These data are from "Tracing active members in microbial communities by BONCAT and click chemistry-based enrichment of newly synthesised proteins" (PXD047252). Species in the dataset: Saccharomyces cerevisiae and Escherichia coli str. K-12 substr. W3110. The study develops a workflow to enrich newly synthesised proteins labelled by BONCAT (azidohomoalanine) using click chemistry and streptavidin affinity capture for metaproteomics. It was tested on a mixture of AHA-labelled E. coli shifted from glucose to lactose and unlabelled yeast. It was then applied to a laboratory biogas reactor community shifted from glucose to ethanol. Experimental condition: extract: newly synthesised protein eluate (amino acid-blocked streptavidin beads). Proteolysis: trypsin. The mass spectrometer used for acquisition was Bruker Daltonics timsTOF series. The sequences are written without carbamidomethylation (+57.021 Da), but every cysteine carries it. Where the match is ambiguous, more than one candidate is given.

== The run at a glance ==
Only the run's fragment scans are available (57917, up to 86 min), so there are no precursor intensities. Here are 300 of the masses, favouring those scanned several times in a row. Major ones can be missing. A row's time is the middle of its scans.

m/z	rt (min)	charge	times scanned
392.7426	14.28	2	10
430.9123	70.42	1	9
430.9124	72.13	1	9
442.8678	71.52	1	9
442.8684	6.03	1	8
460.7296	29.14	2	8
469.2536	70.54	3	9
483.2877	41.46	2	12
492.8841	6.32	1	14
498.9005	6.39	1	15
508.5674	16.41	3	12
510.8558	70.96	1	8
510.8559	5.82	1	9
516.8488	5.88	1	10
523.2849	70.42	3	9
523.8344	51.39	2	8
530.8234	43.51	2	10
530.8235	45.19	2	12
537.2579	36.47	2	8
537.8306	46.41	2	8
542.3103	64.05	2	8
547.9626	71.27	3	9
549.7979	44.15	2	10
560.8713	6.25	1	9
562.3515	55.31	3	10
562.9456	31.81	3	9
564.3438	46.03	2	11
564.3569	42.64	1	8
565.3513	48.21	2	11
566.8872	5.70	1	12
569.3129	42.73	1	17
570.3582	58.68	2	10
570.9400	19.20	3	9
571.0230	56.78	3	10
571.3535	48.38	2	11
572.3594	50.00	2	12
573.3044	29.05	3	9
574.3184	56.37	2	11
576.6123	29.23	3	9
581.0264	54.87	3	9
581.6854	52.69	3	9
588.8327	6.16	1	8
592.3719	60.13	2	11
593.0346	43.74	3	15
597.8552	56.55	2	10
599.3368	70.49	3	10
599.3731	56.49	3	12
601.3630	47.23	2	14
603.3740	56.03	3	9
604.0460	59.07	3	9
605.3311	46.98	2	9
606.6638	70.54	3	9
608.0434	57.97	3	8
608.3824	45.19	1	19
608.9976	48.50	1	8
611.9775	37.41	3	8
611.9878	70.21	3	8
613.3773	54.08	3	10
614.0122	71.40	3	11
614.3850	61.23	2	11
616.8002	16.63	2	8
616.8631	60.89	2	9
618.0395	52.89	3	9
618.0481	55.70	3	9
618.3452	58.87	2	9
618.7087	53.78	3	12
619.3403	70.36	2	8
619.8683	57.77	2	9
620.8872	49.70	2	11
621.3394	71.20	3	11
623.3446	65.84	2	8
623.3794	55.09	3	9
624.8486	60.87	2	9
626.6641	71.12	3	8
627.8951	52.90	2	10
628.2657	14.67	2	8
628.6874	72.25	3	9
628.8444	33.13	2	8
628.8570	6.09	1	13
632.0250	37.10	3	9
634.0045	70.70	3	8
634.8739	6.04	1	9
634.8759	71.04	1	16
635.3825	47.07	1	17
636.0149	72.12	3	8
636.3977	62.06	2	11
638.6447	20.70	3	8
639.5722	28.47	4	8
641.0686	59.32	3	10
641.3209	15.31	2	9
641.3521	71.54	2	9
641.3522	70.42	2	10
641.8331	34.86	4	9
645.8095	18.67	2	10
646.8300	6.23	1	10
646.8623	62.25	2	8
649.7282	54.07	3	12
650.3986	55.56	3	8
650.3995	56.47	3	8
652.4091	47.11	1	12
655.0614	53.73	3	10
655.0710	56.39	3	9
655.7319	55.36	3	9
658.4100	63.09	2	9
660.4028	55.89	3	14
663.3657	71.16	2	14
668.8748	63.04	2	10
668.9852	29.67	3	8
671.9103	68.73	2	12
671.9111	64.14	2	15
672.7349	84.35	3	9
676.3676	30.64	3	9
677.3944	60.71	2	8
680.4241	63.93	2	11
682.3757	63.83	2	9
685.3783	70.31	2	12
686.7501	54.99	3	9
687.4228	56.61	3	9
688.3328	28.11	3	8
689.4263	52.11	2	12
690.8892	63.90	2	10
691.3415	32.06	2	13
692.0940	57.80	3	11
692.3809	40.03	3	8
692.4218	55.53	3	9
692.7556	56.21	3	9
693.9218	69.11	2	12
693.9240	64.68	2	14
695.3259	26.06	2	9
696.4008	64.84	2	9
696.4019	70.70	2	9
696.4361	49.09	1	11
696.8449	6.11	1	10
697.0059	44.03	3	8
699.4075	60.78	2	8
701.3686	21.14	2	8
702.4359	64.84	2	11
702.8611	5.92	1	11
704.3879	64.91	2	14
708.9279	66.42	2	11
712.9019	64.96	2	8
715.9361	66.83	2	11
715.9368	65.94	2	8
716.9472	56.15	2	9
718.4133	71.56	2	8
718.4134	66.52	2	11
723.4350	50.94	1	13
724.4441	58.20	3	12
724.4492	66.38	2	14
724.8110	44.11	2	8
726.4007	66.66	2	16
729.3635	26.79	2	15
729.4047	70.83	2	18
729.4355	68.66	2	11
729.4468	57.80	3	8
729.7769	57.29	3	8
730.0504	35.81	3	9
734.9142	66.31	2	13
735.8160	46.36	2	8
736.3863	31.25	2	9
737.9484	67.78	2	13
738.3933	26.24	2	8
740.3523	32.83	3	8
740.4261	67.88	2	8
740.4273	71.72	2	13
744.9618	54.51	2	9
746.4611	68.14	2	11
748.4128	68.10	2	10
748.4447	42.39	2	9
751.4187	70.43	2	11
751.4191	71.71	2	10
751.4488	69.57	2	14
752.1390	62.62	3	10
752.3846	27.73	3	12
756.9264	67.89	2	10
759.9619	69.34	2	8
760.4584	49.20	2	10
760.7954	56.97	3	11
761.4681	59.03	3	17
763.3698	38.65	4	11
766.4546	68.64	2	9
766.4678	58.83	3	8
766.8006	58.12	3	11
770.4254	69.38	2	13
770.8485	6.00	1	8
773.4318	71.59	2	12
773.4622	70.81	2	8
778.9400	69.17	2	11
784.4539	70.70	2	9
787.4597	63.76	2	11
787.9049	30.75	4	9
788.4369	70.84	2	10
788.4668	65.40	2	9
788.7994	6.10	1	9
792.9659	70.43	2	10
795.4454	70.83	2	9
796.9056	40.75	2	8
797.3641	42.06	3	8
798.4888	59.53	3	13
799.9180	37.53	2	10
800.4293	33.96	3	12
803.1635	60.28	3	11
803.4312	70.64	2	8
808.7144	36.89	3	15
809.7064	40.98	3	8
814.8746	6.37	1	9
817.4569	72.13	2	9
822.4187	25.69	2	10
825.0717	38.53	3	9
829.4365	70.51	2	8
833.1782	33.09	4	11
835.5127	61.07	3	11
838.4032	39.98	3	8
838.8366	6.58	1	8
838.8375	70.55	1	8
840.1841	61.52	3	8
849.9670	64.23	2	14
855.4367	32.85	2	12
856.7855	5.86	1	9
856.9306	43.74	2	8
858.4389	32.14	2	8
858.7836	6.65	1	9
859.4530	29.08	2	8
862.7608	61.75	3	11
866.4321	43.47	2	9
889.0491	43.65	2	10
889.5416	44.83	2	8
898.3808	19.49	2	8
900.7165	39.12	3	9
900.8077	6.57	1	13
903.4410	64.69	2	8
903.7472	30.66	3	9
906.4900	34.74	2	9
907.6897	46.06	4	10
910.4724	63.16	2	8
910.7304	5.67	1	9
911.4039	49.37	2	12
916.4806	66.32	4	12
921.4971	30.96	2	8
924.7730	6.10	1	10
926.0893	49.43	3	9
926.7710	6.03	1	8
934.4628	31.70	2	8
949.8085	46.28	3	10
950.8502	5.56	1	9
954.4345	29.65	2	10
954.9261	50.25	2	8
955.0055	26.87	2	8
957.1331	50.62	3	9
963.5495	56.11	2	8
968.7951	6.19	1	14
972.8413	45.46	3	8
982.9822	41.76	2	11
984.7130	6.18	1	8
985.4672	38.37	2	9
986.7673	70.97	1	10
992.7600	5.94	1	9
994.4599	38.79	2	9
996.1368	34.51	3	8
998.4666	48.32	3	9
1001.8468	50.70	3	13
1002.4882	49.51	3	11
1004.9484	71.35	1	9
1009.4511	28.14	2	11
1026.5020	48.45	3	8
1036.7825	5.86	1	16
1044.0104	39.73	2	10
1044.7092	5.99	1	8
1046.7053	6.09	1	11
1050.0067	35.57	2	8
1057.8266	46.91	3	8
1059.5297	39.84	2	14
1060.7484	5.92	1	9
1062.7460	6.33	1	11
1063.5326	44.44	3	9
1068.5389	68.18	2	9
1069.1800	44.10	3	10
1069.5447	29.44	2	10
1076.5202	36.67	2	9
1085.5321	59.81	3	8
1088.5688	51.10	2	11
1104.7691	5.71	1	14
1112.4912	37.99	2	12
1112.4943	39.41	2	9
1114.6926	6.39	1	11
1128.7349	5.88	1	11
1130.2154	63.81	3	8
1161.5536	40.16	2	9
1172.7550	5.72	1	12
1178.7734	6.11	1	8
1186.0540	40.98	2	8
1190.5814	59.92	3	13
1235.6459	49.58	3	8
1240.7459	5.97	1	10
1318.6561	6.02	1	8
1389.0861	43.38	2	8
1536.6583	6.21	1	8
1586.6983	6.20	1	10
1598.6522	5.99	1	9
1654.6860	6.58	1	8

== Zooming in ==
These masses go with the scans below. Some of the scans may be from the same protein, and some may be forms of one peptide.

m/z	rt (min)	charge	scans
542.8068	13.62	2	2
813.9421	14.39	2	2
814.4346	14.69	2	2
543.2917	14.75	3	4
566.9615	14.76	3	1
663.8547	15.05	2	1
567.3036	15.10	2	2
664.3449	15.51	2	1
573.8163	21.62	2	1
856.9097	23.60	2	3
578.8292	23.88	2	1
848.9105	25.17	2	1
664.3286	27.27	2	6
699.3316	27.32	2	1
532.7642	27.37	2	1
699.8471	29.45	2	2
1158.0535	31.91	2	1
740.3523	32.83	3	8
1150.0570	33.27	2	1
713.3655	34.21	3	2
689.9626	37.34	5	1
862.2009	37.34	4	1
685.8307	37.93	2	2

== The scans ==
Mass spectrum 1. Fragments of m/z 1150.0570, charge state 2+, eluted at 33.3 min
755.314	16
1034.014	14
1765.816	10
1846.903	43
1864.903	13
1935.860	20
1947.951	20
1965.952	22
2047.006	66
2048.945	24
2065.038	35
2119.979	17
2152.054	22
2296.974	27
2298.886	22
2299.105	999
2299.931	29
Ion assignments: 755.31 is b7 | 1765.82 is b16 | 1864.90 is b17 +V | 1965.95 is b18 +T | 2065.04 is b19 +V | 2152.05 is b20 +S | 1846.90 is b17-H2O | 1947.95 is b18-H2O | 2047.01 is b19-H2O | 2299.11 is parent
Proposed peptide: SGMHQDVPKEDVIIESVTVSE - strong
Protein: Peptidyl-prolyl cis-trans isomerase B (ppiB, P23869)

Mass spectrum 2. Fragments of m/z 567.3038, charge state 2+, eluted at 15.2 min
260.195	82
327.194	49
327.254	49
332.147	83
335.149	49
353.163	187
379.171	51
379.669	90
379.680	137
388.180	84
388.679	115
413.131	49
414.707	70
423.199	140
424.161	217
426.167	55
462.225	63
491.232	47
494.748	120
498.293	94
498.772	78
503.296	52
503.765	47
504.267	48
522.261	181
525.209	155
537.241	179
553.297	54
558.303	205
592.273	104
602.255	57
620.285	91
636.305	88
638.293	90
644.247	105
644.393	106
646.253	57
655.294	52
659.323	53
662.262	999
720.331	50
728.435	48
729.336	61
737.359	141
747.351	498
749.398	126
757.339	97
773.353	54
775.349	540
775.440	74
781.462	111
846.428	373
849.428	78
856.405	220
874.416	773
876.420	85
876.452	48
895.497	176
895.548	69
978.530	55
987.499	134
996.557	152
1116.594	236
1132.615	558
Ion assignments: 260.20 is y2 +IK | 644.39 is y6 | 781.46 is y7 +H | 895.50 is y8 +N | 996.56 is y9 +T | 498.77 is y9²⁺ | 353.16 is b3 +HTN | 662.26 is b6 +HGD | 775.35 is b7 +I | 388.18 is b7²⁺ | 874.42 is b8 +V | 987.50 is b9 +I | 978.53 is y9-H2O | 335.15 is b3-H2O | 644.25 is b6-H2O | 757.34 is b7-H2O | 379.17 is b7-H2O²⁺ | 379.67 is b7-NH3²⁺ | 856.41 is b8-H2O | 747.35 is a7 | 558.30 is parent-H2O²⁺ | 423.20 is int(HGDI)
Proposed peptide: HTNHGDIVIK - very strong
Protein: Peptidyl-prolyl cis-trans isomerase B (ppiB, P23869)

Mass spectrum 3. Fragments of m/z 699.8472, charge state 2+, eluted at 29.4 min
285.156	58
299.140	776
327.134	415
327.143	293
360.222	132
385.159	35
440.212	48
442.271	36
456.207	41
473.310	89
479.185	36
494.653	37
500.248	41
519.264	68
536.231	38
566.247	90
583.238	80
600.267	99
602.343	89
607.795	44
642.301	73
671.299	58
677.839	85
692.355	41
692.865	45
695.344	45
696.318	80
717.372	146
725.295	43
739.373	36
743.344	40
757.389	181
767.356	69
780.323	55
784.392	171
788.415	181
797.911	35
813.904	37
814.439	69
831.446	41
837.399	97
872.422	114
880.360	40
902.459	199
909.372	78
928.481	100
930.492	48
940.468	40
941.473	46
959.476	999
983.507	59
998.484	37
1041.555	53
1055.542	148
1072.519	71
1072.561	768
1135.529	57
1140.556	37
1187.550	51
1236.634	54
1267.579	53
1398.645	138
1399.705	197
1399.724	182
Ion assignments: 360.22 is y4 | 473.31 is y5 +I | 602.34 is y6 +E | 717.37 is y7 +D | 788.42 is y8 +A | 902.46 is y9 +N | 959.48 is y10 +G | 1072.56 is y11 +L | 327.13 is b2 +YY | 440.21 is b3 +L | 941.47 is y10-H2O | 1055.54 is y11-NH3 | 780.32 is b7-NH3 | 909.37 is b8-NH3 | 299.14 is a2 | 285.16 is int(LGN)
Proposed peptide: YYLGNADEIAAKA - very strong
Protein: 2,3-bisphosphoglycerate-dependent phosphoglycerate mutase (gpmA, P62709)

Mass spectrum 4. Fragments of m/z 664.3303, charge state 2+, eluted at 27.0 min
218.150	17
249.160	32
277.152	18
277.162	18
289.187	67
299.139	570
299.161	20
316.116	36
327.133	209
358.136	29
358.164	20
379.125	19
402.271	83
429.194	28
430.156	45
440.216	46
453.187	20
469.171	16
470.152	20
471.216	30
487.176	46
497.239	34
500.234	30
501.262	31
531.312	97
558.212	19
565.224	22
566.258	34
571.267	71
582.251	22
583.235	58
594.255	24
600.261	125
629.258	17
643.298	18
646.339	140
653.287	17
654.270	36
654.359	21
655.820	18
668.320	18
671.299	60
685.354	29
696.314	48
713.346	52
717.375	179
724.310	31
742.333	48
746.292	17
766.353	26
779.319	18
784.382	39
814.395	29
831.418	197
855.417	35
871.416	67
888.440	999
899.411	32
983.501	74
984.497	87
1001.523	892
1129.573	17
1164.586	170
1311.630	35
Relative to scan 3, this peptide measures about 71.03 Da lighter. The peaks in common include that scan's b2 and b3. Shifted by that mass: that scan's y4 to 289.19 (y3 here), y5 to 402.27 (y4 here), y6 to 531.31 (y5 here), y7 to 646.34 (y6 here), y8 to 717.38 (y7 here).
Ion assignments: 218.15 is y2 +AK | 289.19 is y3 +A | 402.27 is y4 +I | 531.31 is y5 +E | 646.34 is y6 +D | 717.38 is y7 +A | 831.42 is y8 +N | 888.44 is y9 +G | 1001.52 is y10 +L | 501.26 is y10²⁺ | 1164.59 is y11 +Y | 327.13 is b2 +YY | 440.22 is b3 +L | 497.24 is b4 +G | 814.40 is y8-NH3 | 871.42 is y9-NH3 | 984.50 is y10-NH3 | 594.26 is b5-NH3 | 299.14 is a2 | 655.82 is parent-NH3²⁺ | 249.16 is int(YL-CO) | 277.15 is int(YL) | 316.12 is int(ADE) | 358.14 is int(GNAD) | 429.19 is int(ADEI) | 430.16 is int(NADE)
Proposed peptide: YYLGNADEIAAK - very strong
Protein: 2,3-bisphosphoglycerate-dependent phosphoglycerate mutase (gpmA, P62709)

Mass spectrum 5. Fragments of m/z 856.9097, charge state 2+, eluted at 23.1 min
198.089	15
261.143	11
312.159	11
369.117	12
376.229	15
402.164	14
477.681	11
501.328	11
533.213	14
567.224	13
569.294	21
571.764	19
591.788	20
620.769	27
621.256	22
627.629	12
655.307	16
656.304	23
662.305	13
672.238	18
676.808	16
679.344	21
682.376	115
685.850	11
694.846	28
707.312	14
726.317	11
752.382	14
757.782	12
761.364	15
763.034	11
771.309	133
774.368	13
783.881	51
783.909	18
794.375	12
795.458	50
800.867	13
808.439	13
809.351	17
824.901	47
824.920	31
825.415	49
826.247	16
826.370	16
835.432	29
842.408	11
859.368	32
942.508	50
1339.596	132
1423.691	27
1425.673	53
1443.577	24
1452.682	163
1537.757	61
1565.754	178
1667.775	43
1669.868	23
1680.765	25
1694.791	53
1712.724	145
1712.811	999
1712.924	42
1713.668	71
Ion assignments: 261.14 is y2 +IE | 942.51 is y8 | 672.24 is b6 | 771.31 is b7 +V | 620.77 is b11²⁺ | 1339.60 is b12 +V | 1452.68 is b13 +I | 1565.75 is b14 +I | 707.31 is b7-CH4SO | 774.37 is b14-H2O²⁺ | 1537.76 is a14 | 1712.81 is parent | 569.29 is int(PKEDV) | 682.38 is int(PKEDVI)
Proposed peptide: SGM[Oxidation]HQDVPKEDVIIE - weak
Protein: Peptidyl-prolyl cis-trans isomerase B (ppiB, P23869), if the peptide is right

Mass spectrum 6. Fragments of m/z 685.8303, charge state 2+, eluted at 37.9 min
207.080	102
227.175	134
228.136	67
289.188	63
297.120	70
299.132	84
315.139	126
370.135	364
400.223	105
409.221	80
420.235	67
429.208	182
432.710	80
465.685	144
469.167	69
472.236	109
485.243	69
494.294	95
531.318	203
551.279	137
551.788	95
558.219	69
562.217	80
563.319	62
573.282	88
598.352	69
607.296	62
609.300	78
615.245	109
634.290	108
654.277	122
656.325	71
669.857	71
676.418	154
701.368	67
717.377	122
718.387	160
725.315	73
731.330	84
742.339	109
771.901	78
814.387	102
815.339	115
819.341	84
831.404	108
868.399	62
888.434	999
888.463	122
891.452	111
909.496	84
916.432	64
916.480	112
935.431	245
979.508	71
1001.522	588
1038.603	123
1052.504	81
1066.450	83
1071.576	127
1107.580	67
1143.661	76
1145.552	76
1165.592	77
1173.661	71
Against scan 4, the neutral mass is about 43.00 Da heavier. Shared peaks include scan 4's y3, y5, y7, y8, y9 and y10. Moved by the same mass: that scan's b2 to 370.14.
Ion assignments: 289.19 is y3 +AAK | 531.32 is y5 +EI | 717.38 is y7 +AD | 831.40 is y8 +N | 888.43 is y9 +G | 1001.52 is y10 +L | 207.08 is b1 +[Carbamyl]-Y | 370.14 is b2 +Y | 654.28 is b5 +LGN | 725.32 is b6 +A | 814.39 is y8-NH3
Proposed peptide: [Carbamyl]-YYLGNADEIAAK - strong
Protein: 2,3-bisphosphoglycerate-dependent phosphoglycerate mutase (gpmA, P62709)

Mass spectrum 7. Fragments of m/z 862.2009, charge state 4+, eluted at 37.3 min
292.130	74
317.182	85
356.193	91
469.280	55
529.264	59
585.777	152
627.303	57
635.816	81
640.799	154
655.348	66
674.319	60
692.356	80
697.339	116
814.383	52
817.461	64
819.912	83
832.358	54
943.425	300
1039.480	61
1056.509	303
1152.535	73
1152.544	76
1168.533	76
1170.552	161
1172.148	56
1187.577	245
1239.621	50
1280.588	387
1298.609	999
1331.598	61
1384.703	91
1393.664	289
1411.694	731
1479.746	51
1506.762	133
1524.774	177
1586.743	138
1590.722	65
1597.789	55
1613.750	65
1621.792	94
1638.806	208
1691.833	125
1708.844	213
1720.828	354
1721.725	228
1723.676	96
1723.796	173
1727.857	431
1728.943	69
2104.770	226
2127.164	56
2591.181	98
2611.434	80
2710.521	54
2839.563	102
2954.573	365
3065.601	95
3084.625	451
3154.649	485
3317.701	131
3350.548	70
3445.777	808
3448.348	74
Ion assignments: 1728.94 is y14 | 2127.16 is y18 | 2611.43 is y23 | 2710.52 is y24 +V | 2839.56 is y25 +E | 2954.57 is y26 +D | 3154.65 is y28 +AE | 3317.70 is y29 +Y | 292.13 is b3 +AGY | 469.28 is y8-H2O²⁺ | 3065.60 is y27-H2O | 1586.74 is b16-H2O | 3445.78 is parent
Proposed peptide: AGYAEDEVVAVSKLGDIEYREVPVEVKPEVR - strong
Protein: Autonomous glycyl radical cofactor (grcA, P68067)

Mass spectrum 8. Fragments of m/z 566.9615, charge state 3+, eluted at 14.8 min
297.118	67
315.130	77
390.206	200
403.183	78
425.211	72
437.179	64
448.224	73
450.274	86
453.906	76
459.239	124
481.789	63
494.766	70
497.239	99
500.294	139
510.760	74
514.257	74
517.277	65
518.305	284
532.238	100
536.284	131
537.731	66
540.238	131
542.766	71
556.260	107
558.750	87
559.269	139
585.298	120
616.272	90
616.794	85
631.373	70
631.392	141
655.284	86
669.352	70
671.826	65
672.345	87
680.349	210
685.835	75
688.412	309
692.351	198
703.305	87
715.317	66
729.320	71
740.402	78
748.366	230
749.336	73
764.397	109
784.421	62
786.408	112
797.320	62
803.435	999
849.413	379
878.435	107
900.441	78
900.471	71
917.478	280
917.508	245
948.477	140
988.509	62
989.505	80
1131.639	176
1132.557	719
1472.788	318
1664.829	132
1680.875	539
Ion assignments: 390.21 is y3 +NTR | 518.31 is y4 +K | 631.39 is y5 +L | 688.41 is y6 +G | 803.44 is y7 +N[Deamidated] | 917.48 is y8 +N | 459.24 is y8²⁺ | 988.51 is y9 +A | 494.77 is y9²⁺ | 680.35 is y12²⁺ +KNE | 453.91 is y12³⁺ | 1472.79 is y13 +I | 500.29 is y4-H2O | 786.41 is y7-NH3 | 900.44 is y8-NH3 | 671.83 is y12-NH3²⁺ | 450.27 is b4-H2O | 764.40 is b7-H2O | 878.44 is b8-H2O | 497.24 is b9-H2O²⁺ | 297.12 is int(NEA-H2O) | 315.13 is int(NEA)
Proposed peptide: EPIKNEANN[Deamidated]GLKNTR - very strong
Protein: Peptidyl-prolyl cis-trans isomerase B (ppiB, P23869)

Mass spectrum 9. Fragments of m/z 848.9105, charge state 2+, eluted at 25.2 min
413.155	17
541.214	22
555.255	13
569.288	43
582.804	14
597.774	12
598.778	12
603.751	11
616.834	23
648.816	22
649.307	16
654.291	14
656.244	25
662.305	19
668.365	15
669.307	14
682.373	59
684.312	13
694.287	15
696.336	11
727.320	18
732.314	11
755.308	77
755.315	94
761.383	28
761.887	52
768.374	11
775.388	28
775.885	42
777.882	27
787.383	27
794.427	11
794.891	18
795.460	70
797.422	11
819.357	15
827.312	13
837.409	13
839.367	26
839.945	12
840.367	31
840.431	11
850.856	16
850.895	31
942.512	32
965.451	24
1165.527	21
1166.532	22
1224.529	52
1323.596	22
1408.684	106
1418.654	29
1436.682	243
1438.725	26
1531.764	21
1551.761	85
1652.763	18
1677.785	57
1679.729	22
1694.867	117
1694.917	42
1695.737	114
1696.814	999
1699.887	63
Ion assignments: 942.51 is y8 | 413.16 is b4 | 541.21 is b5 +Q | 656.24 is b6 +D | 755.32 is b7 +V | 555.26 is b10²⁺ +PKE | 1224.53 is b11 +D | 1323.60 is b12 +V | 662.31 is b12²⁺ | 1436.68 is b13 +I | 775.39 is b14²⁺ +I | 768.37 is y13-NH3²⁺ | 1531.76 is b14-H2O | 727.32 is a7 | 1408.68 is a13 | 1696.81 is parent | 775.89 is b14²⁺ M+1
Proposed peptide: SGMHQDVPKEDVIIE - very strong
Protein: Peptidyl-prolyl cis-trans isomerase B (ppiB, P23869)

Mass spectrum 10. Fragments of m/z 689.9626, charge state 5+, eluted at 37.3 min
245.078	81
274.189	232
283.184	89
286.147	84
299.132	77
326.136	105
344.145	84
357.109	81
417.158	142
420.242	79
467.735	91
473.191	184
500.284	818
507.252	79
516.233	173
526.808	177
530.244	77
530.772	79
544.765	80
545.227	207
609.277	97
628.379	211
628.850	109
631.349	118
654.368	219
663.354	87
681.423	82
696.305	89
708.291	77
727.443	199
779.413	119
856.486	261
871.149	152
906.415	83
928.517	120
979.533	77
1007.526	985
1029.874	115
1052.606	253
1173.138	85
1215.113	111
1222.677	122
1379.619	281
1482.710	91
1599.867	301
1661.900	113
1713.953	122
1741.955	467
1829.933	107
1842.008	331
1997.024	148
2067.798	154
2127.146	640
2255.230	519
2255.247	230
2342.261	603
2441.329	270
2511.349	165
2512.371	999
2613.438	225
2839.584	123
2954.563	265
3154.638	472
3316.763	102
The same neutral mass as scan 7, at another charge and at about the same time. The peaks in common include scan 7's y18, y25, y26 and y28.
Ion assignments: 274.19 is y2 +VR | 500.28 is y4 +PE | 628.38 is y5 +K | 727.44 is y6 +V | 856.49 is y7 +E | 1052.61 is y9 +PV | 526.81 is y9²⁺ | 1599.87 is y13 | 1842.01 is y15 +IE | 1007.53 is y17²⁺ +GD | 2127.15 is y18 +L | 2255.25 is y19 +K | 2342.26 is y20 +S | 2441.33 is y21 +V | 2512.37 is y22 +A | 871.15 is y23³⁺ +V | 2839.58 is y25 +EV | 2954.56 is y26 +D | 3154.64 is y28 +AE | 420.24 is y7-NH3²⁺ | 1997.02 is y17-NH3 | 245.08 is int(ED) | 326.14 is int(DEV-H2O) | 344.15 is int(DEV)
Proposed peptide: AGYAEDEVVAVSKLGDIEYREVPVEVKPEVR - very strong
Protein: Autonomous glycyl radical cofactor (grcA, P68067)

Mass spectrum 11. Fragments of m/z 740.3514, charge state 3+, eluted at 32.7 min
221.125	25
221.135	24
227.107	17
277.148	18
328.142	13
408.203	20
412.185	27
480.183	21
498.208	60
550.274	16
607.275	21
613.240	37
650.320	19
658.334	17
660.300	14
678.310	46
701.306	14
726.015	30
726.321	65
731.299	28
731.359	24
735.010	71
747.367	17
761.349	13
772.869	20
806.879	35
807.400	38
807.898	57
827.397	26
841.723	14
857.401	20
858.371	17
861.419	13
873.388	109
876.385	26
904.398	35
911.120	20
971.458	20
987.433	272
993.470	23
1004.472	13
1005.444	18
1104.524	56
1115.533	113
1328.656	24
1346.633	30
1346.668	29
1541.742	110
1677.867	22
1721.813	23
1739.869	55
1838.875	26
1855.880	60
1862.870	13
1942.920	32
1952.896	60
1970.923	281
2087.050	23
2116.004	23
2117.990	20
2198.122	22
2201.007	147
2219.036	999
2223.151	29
Ion assignments: 498.21 is y3 +YCR | 613.24 is y4 +D | 726.32 is y5 +L | 873.39 is y6 +F | 987.43 is y7 +N | 1115.53 is y8 +K | 658.33 is y10²⁺ +TV | 1541.74 is y12 +PE | 806.88 is y13²⁺ +A | 1855.88 is y15 +DK | 1970.92 is y16 +D | 2117.99 is y17 +F | 607.28 is b5 | 678.31 is b6 +A | 904.40 is b8 +PE | 1005.44 is b9 +T | 1104.52 is b10 +V | 1346.67 is b12 +KN | 747.37 is b13²⁺ +F | 1721.81 is b15 +LD | 861.42 is b15²⁺ | 1838.88 is y15-NH3 | 1952.90 is y16-H2O | 660.30 is b6-H2O | 1328.66 is b12-H2O | 221.13 is a2 | 2219.04 is parent
Proposed peptide: TFDDKAPETVKNFLDYCR - very strong
Protein: Peptidyl-prolyl cis-trans isomerase B (ppiB, P23869)

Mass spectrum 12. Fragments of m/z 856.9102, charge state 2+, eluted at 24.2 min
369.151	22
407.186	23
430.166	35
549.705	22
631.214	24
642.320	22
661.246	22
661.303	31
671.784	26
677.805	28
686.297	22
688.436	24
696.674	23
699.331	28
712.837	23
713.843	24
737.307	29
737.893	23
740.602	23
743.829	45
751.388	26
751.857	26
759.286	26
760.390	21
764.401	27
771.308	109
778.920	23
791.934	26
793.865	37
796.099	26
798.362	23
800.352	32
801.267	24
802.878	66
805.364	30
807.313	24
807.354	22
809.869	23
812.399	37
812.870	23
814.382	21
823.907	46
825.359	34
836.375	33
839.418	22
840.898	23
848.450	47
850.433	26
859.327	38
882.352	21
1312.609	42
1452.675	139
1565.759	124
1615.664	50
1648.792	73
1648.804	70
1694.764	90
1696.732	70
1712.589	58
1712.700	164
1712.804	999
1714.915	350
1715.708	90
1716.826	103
Ion assignments: none made
Proposed peptide: unknown

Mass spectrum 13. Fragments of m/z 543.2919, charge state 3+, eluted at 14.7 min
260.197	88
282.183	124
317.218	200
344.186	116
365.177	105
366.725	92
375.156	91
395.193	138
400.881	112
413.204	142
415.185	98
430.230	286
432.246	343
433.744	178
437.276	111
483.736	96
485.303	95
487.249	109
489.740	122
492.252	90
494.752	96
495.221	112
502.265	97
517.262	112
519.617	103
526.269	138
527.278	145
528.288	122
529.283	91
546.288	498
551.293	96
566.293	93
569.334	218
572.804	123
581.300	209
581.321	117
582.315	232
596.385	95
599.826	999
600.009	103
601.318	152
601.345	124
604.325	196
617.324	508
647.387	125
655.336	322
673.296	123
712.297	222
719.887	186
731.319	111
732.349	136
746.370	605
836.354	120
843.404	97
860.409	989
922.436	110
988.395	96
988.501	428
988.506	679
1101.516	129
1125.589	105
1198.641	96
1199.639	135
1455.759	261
Ion assignments: 260.20 is y2 +LK | 317.22 is y3 +G | 432.25 is y4 +N[Deamidated] | 546.29 is y5 +N | 617.32 is y6 +A | 746.37 is y7 +E | 860.41 is y8 +N | 988.51 is y9 +K | 494.75 is y9²⁺ | 551.29 is y10²⁺ +I | 1198.64 is y11 +P | 599.83 is y11²⁺ | 1455.76 is y13 +KE | 519.62 is y14³⁺ +T | 430.23 is b4 | 527.28 is b5 +P | 365.18 is y7-NH3²⁺ | 655.34 is y12-H2O²⁺ | 719.89 is y13-NH3²⁺ | 413.20 is b4-NH3 | 1199.64 is y11 M+1
Proposed peptide: ATKEPIKNEANN[Deamidated]GLK - very strong
Protein: Peptidyl-prolyl cis-trans isomerase B (ppiB, P23869)

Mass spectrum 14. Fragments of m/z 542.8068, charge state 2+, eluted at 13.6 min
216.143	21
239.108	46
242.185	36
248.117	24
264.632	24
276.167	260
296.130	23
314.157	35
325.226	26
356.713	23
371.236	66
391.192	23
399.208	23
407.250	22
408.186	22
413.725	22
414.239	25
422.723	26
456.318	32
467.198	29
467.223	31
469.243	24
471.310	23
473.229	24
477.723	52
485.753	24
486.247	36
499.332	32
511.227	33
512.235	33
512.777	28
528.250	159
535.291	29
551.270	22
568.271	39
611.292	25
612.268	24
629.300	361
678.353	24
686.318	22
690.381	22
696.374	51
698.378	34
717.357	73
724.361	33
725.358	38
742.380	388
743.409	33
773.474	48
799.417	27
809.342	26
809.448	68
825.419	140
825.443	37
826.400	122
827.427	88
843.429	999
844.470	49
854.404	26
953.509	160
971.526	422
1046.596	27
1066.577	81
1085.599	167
Ion assignments: 276.17 is y2 +TR | 391.19 is y3 +D | 528.25 is y4 +H | 264.63 is y4²⁺ | 629.30 is y5 +T | 742.38 is y6 +L | 843.43 is y7 +T | 971.53 is y8 +K | 242.19 is b2 +IK | 456.32 is b4 +TL | 809.45 is b7 +THD | 511.23 is y4-NH3 | 611.29 is y5-H2O | 612.27 is y5-NH3 | 724.36 is y6-H2O | 725.36 is y6-NH3 | 825.42 is y7-H2O | 826.40 is y7-NH3 | 953.51 is y8-H2O | 325.23 is b3-H2O | 467.22 is int(LTHD)
Proposed peptide: IKTLTHDTR - very strong
Protein: Glucosamine-6-phosphate deaminase (nagB, P0A760)

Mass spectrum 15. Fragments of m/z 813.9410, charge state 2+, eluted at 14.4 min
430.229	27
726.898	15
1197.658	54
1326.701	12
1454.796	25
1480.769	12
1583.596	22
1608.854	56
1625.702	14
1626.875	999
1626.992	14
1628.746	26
Compared with scan 13, this peptide measures about 0.99 Da lighter. Shared peaks include that scan's b4. Shifted by that mass: scan 13's y11 to 1197.66, y13 to 1454.80.
Ion assignments: 1197.66 is y11 | 1326.70 is y12 +E | 1454.80 is y13 +K | 430.23 is b4 | 1480.77 is b14 | 1626.88 is parent
Proposed peptide: ATKEPIKNEANNGLK - strong
Protein: Peptidyl-prolyl cis-trans isomerase B (ppiB, P23869)

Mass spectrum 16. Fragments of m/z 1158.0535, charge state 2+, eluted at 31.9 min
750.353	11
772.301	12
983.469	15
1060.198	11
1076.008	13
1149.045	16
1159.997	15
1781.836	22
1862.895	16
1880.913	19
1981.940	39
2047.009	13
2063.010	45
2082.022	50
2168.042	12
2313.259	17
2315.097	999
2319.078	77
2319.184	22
Compared with scan 1, this peptide measures about 15.99 Da heavier. Shifted by that mass: that scan's b16 to 1781.84, b17 to 1880.91, b18 to 1981.94, b20 to 2168.04.
Ion assignments: 750.35 is y7 | 1781.84 is b16 | 1880.91 is b17 +V | 1981.94 is b18 +T | 2168.04 is b20 +VS | 1862.90 is b17-H2O | 2063.01 is b19-H2O | 1076.01 is b20-NH3²⁺ | 1149.05 is parent-H2O²⁺ | 2315.10 is parent
Proposed peptide: SGM[Oxidation]HQDVPKEDVIIESVTVSE - strong
Protein: Peptidyl-prolyl cis-trans isomerase B (ppiB, P23869)

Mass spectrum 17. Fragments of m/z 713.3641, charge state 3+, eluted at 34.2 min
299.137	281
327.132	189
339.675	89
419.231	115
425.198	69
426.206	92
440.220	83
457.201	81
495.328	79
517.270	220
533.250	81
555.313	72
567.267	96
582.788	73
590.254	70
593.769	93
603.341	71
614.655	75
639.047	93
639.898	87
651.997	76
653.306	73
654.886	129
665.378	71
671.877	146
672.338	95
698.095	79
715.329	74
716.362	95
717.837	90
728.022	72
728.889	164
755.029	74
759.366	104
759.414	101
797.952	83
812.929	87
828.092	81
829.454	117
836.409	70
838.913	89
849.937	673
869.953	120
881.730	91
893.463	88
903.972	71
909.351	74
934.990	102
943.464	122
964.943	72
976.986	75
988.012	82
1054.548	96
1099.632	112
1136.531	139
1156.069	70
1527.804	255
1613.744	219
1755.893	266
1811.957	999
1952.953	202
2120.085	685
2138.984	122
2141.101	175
Relative to scan 3, the neutral mass is about 739.39 Da heavier. Shared peaks include that scan's b2 and b3. Moved by the same mass: scan 3's y4 to 1099.63 (y12 here), y8 to 1527.80 (y16 here), y11 to 1811.96 (y19 here).
Ion assignments: 517.27 is y5 | 829.45 is y9 | 1099.63 is y12 +AAK | 728.89 is y15²⁺ +DEI | 1527.80 is y16 +A | 849.94 is y18²⁺ +GN | 1811.96 is y19 +L | 988.01 is y20²⁺ +Y | 327.13 is b2 +YY | 440.22 is b3 +L | 909.35 is b8-NH3 | 717.84 is b14-NH3²⁺ | 299.14 is a2
Proposed peptide: YYLGNADEIAAKAAAVANQGK - strong
Protein: 2,3-bisphosphoglycerate-dependent phosphoglycerate mutase (gpmA, P62709)

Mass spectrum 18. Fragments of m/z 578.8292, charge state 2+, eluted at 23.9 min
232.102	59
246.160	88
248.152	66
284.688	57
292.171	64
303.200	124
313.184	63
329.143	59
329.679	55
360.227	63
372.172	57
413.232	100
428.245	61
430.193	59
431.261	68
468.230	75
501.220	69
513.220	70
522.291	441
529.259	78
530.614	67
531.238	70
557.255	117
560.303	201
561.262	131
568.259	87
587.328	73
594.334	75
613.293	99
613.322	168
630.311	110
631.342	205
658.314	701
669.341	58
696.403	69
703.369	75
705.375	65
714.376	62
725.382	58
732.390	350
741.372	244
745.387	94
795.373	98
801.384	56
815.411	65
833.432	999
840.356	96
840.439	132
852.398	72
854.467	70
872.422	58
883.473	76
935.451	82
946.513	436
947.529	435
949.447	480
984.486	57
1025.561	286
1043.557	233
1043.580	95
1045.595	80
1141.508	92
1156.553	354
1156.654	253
Ion assignments: 303.20 is y3 +VGK | 431.26 is y4 +Q | 560.30 is y5 +E | 631.34 is y6 +A | 732.39 is y7 +T | 833.43 is y8 +T | 946.51 is y9 +L | 1043.58 is y10 +P | 522.29 is y10²⁺ | 854.47 is b8 | 613.32 is y6-H2O | 714.38 is y7-H2O | 815.41 is y8-H2O | 1025.56 is y10-H2O | 1156.65 is parent | 329.14 is int(AEQ) | 430.19 is int(TAEQ)
Proposed peptide: IPLTTAEQVGK - very strong
Protein: Glucosamine-6-phosphate deaminase (nagB, P0A760)

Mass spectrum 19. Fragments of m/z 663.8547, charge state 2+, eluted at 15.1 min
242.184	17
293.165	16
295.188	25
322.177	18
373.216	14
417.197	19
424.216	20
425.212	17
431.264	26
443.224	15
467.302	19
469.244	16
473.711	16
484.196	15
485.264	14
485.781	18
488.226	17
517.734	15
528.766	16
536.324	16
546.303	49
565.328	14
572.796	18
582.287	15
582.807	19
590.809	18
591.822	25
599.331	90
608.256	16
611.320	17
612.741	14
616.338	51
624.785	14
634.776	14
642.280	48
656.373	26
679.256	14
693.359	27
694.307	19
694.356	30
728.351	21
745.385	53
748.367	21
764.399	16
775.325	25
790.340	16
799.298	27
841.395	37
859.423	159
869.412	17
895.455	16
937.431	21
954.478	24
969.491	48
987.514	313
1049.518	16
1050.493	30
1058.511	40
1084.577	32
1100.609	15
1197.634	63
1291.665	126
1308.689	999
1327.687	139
Compared with scan 8, the neutral mass is about 372.17 Da lighter. Moved by the same mass: scan 8's y7 to 431.26 (y4 here), y9 to 616.34 (y6 here), y13 to 1100.61 (y10 here).
Ion assignments: 431.26 is y4 | 616.34 is y6 +AN | 745.39 is y7 +E | 859.42 is y8 +N | 987.51 is y9 +K | 1100.61 is y10 +I | 599.33 is y11²⁺ +P | 590.81 is b11²⁺ | 242.18 is y2-H2O | 728.35 is y7-NH3 | 485.26 is y9-H2O²⁺ | 322.18 is b3-H2O | 693.36 is b6-H2O | 764.40 is b7-H2O | 1049.52 is b10-H2O | 1050.49 is b10-NH3 | 582.29 is b11-NH3²⁺ | 443.22 is int(KNEA)
Proposed peptide: EPIKNEANNGLK - very strong
Protein: Peptidyl-prolyl cis-trans isomerase B (ppiB, P23869)

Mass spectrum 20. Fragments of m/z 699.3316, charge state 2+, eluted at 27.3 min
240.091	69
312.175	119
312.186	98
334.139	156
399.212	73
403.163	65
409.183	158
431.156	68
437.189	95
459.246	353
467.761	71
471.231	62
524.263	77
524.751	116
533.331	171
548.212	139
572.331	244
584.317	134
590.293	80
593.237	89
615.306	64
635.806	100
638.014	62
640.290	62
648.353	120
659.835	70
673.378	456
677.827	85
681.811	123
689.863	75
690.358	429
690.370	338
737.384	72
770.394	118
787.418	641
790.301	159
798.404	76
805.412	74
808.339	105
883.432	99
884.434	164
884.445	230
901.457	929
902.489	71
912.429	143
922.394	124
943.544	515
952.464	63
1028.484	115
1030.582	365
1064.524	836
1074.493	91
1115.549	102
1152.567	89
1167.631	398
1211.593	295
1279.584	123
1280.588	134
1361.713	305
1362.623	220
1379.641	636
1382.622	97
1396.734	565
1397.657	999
Ion assignments: 312.18 is y2 +HR | 459.25 is y3 +F | 572.33 is y4 +I | 673.38 is y5 +T | 787.42 is y6 +N | 901.46 is y7 +N | 1064.52 is y8 +Y | 1211.59 is y9 +F | 334.14 is b3 +EGF | 770.39 is y6-NH3 | 884.43 is y7-NH3 | 593.24 is b5-H2O | 922.39 is b8-NH3 | 1397.66 is parent
Proposed peptide: EGFYNNTIFHR - very strong
Protein: Peptidyl-prolyl cis-trans isomerase B (ppiB, P23869)

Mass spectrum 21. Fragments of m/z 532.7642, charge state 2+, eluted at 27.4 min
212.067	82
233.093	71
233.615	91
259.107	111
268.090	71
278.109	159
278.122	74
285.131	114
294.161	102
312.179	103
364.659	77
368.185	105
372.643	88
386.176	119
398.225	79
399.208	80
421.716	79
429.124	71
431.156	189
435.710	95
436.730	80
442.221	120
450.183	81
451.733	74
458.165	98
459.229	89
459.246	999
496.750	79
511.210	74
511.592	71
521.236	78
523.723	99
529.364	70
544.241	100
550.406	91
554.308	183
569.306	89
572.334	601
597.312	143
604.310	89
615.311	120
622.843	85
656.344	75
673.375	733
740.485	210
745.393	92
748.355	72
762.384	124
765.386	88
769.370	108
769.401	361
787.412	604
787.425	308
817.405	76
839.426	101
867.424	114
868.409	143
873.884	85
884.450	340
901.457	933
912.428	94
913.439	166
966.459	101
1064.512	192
Against scan 20, this peptide measures about 333.13 Da lighter. Recurring here: that scan's y2, y3, y4, y5, y6 and y7.
Ion assignments: 312.18 is y2 +HR | 459.25 is y3 +F | 572.33 is y4 +I | 673.38 is y5 +T | 787.43 is y6 +N | 901.46 is y7 +N | 278.11 is b2 +YN | 442.22 is y3-NH3 | 656.34 is y5-NH3 | 769.40 is y6-H2O | 884.45 is y7-NH3
Proposed peptide: YNNTIFHR - very strong
Protein: Peptidyl-prolyl cis-trans isomerase B (ppiB, P23869)

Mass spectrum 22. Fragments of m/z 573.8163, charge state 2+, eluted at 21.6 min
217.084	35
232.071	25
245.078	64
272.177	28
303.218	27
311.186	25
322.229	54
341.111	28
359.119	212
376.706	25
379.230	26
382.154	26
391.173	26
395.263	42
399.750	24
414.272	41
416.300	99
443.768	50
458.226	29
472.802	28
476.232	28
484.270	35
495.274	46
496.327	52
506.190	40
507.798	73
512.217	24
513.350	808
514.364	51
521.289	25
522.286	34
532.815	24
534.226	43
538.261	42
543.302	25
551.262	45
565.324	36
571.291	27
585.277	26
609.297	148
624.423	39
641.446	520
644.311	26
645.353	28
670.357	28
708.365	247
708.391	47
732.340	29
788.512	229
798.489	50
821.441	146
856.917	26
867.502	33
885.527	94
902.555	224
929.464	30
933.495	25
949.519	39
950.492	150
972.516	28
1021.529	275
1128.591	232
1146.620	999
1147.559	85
Ion assignments: 303.22 is y2 +KR | 416.30 is y3 +L | 513.35 is y4 +P | 641.45 is y5 +K | 788.51 is y6 +F | 902.56 is y7 +N | 245.08 is b2 +DE | 359.12 is b3 +N | 506.19 is b4 +F | 972.52 is b8 | 496.33 is y4-NH3 | 624.42 is y5-NH3 | 885.53 is y7-NH3 | 507.80 is y8-NH3²⁺ | 341.11 is b3-H2O | 217.08 is a2 | 1146.62 is parent
Proposed peptide: DENFKPLKR - very strong
Protein: 2,3-bisphosphoglycerate-dependent phosphoglycerate mutase (gpmA, P62709)

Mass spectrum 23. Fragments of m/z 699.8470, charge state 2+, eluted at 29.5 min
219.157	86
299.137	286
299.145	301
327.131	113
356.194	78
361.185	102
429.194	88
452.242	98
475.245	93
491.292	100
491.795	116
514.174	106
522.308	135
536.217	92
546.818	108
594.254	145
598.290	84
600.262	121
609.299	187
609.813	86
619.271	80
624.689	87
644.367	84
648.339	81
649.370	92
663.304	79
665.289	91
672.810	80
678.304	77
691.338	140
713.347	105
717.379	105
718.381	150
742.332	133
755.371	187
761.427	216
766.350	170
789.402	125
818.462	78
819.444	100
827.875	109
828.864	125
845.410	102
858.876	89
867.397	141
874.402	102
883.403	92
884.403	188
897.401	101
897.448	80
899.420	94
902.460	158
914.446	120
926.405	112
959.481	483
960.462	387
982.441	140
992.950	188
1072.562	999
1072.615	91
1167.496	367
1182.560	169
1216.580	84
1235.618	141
Same precursor as scan 3 and at about the same time. The peaks in common include that scan's b2, y7, y9, y10 and y11.
Ion assignments: 717.38 is y7 | 902.46 is y9 +NA | 959.48 is y10 +G | 1072.56 is y11 +L | 1235.62 is y12 +Y | 327.13 is b2 +YY | 926.41 is b8 | 609.30 is y12-H2O²⁺ | 609.81 is y12-NH3²⁺ | 594.25 is b5-NH3 | 665.29 is b6-NH3 | 299.14 is a2 | 691.34 is parent-NH3²⁺ | 356.19 is int(LGNA)
Proposed peptide: YYLGNADEIAAKA - very strong
Protein: 2,3-bisphosphoglycerate-dependent phosphoglycerate mutase (gpmA, P62709)

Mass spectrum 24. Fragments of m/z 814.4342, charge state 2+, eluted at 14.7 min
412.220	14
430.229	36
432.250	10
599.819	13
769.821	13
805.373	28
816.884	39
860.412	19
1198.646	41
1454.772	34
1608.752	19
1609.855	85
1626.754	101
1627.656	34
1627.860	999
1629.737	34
Same neutral mass as scan 13, at another charge and at about the same time. The peaks in common include scan 13's b4, y4, y8, y11 and y11²⁺.
Ion assignments: 432.25 is y4 | 860.41 is y8 | 1198.65 is y11 +PIK | 599.82 is y11²⁺ | 430.23 is b4 | 412.22 is b4-H2O | 1627.86 is parent
Proposed peptide: ATKEPIKNEANN[Deamidated]GLK - weak
Protein: Peptidyl-prolyl cis-trans isomerase B (ppiB, P23869), if the peptide is right

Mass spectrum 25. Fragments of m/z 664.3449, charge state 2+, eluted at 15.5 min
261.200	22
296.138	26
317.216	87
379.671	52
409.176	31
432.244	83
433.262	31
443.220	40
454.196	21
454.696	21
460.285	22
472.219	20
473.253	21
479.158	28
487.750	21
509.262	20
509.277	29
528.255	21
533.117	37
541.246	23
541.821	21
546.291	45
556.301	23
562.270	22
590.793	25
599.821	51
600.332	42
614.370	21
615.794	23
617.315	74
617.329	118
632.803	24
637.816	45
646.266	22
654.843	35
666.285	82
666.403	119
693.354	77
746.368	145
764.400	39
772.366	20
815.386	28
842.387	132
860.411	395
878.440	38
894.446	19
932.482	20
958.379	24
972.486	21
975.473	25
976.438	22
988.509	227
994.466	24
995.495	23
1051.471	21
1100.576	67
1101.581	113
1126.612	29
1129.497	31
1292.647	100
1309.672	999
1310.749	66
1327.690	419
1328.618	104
Relative to scan 19, this peptide measures about 0.98 Da heavier. Moved by the same mass: scan 19's y4 to 432.24, y6 to 617.33, y7 to 746.37, y8 to 860.41, y9 to 988.51.
Ion assignments: 317.22 is y3 +GLK | 432.24 is y4 +N[Deamidated] | 546.29 is y5 +N | 617.33 is y6 +A | 746.37 is y7 +E | 860.41 is y8 +N | 988.51 is y9 +K | 1101.58 is y10 +I | 599.82 is y11²⁺ +P | 842.39 is y8-H2O | 693.35 is b6-H2O | 764.40 is b7-H2O | 878.44 is b8-H2O | 994.47 is b9-NH3 | 1051.47 is b10-NH3 | 1327.69 is parent
Proposed peptide: EPIKNEANN[Deamidated]GLK - very strong
Protein: Peptidyl-prolyl cis-trans isomerase B (ppiB, P23869)

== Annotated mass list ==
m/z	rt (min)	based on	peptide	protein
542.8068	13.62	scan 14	IKTLTHDTR	nagB
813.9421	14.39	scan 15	ATKEPIKNEANNGLK	ppiB
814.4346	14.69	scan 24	ATKEPIKNEANN[Deamidated]GLK (uncertain)	ppiB, if the peptide is right
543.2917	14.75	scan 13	ATKEPIKNEANN[Deamidated]GLK	ppiB
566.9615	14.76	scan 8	EPIKNEANN[Deamidated]GLKNTR	ppiB
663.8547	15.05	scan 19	EPIKNEANNGLK	ppiB
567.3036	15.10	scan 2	HTNHGDIVIK	ppiB
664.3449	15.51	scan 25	EPIKNEANN[Deamidated]GLK	ppiB
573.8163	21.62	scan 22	DENFKPLKR	gpmA
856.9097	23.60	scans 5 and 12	SGM[Oxidation]HQDVPKEDVIIE (only a guess)	ppiB, if the peptide is right
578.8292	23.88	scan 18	IPLTTAEQVGK	nagB
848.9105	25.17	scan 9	SGMHQDVPKEDVIIE	ppiB
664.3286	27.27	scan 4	YYLGNADEIAAK	gpmA
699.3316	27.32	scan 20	EGFYNNTIFHR	ppiB
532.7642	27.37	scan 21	YNNTIFHR	ppiB
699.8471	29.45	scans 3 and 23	YYLGNADEIAAKA	gpmA
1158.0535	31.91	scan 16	SGM[Oxidation]HQDVPKEDVIIESVTVSE	ppiB
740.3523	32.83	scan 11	TFDDKAPETVKNFLDYCR	ppiB
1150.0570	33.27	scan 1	SGMHQDVPKEDVIIESVTVSE	ppiB
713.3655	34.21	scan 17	YYLGNADEIAAKAAAVANQGK	gpmA
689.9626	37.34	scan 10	AGYAEDEVVAVSKLGDIEYREVPVEVKPEVR	grcA
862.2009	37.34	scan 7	AGYAEDEVVAVSKLGDIEYREVPVEVKPEVR	grcA
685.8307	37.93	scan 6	[Carbamyl]-YYLGNADEIAAK	gpmA

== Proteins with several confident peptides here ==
- Scans 1, 2, 8, 9, 11, 13, 15, 16, 19, 20, 21 and 25: 9 peptides of Peptidyl-prolyl cis-trans isomerase B (ppiB, P23869). These scans cover residues 5-43, 63-80 and 144-164 of its 164 residues. Scans 5 and 24 may belong here too.
- Scans 3, 4, 6, 17, 22 and 23: 4 peptides of 2,3-bisphosphoglycerate-dependent phosphoglycerate mutase (gpmA, P62709). These scans cover residues 219-248 of its 250 residues.
- Scans 14 and 18: 2 peptides of Glucosamine-6-phosphate deaminase (nagB, P0A760). These scans cover residues 4-14 and 159-167 of its 266 residues.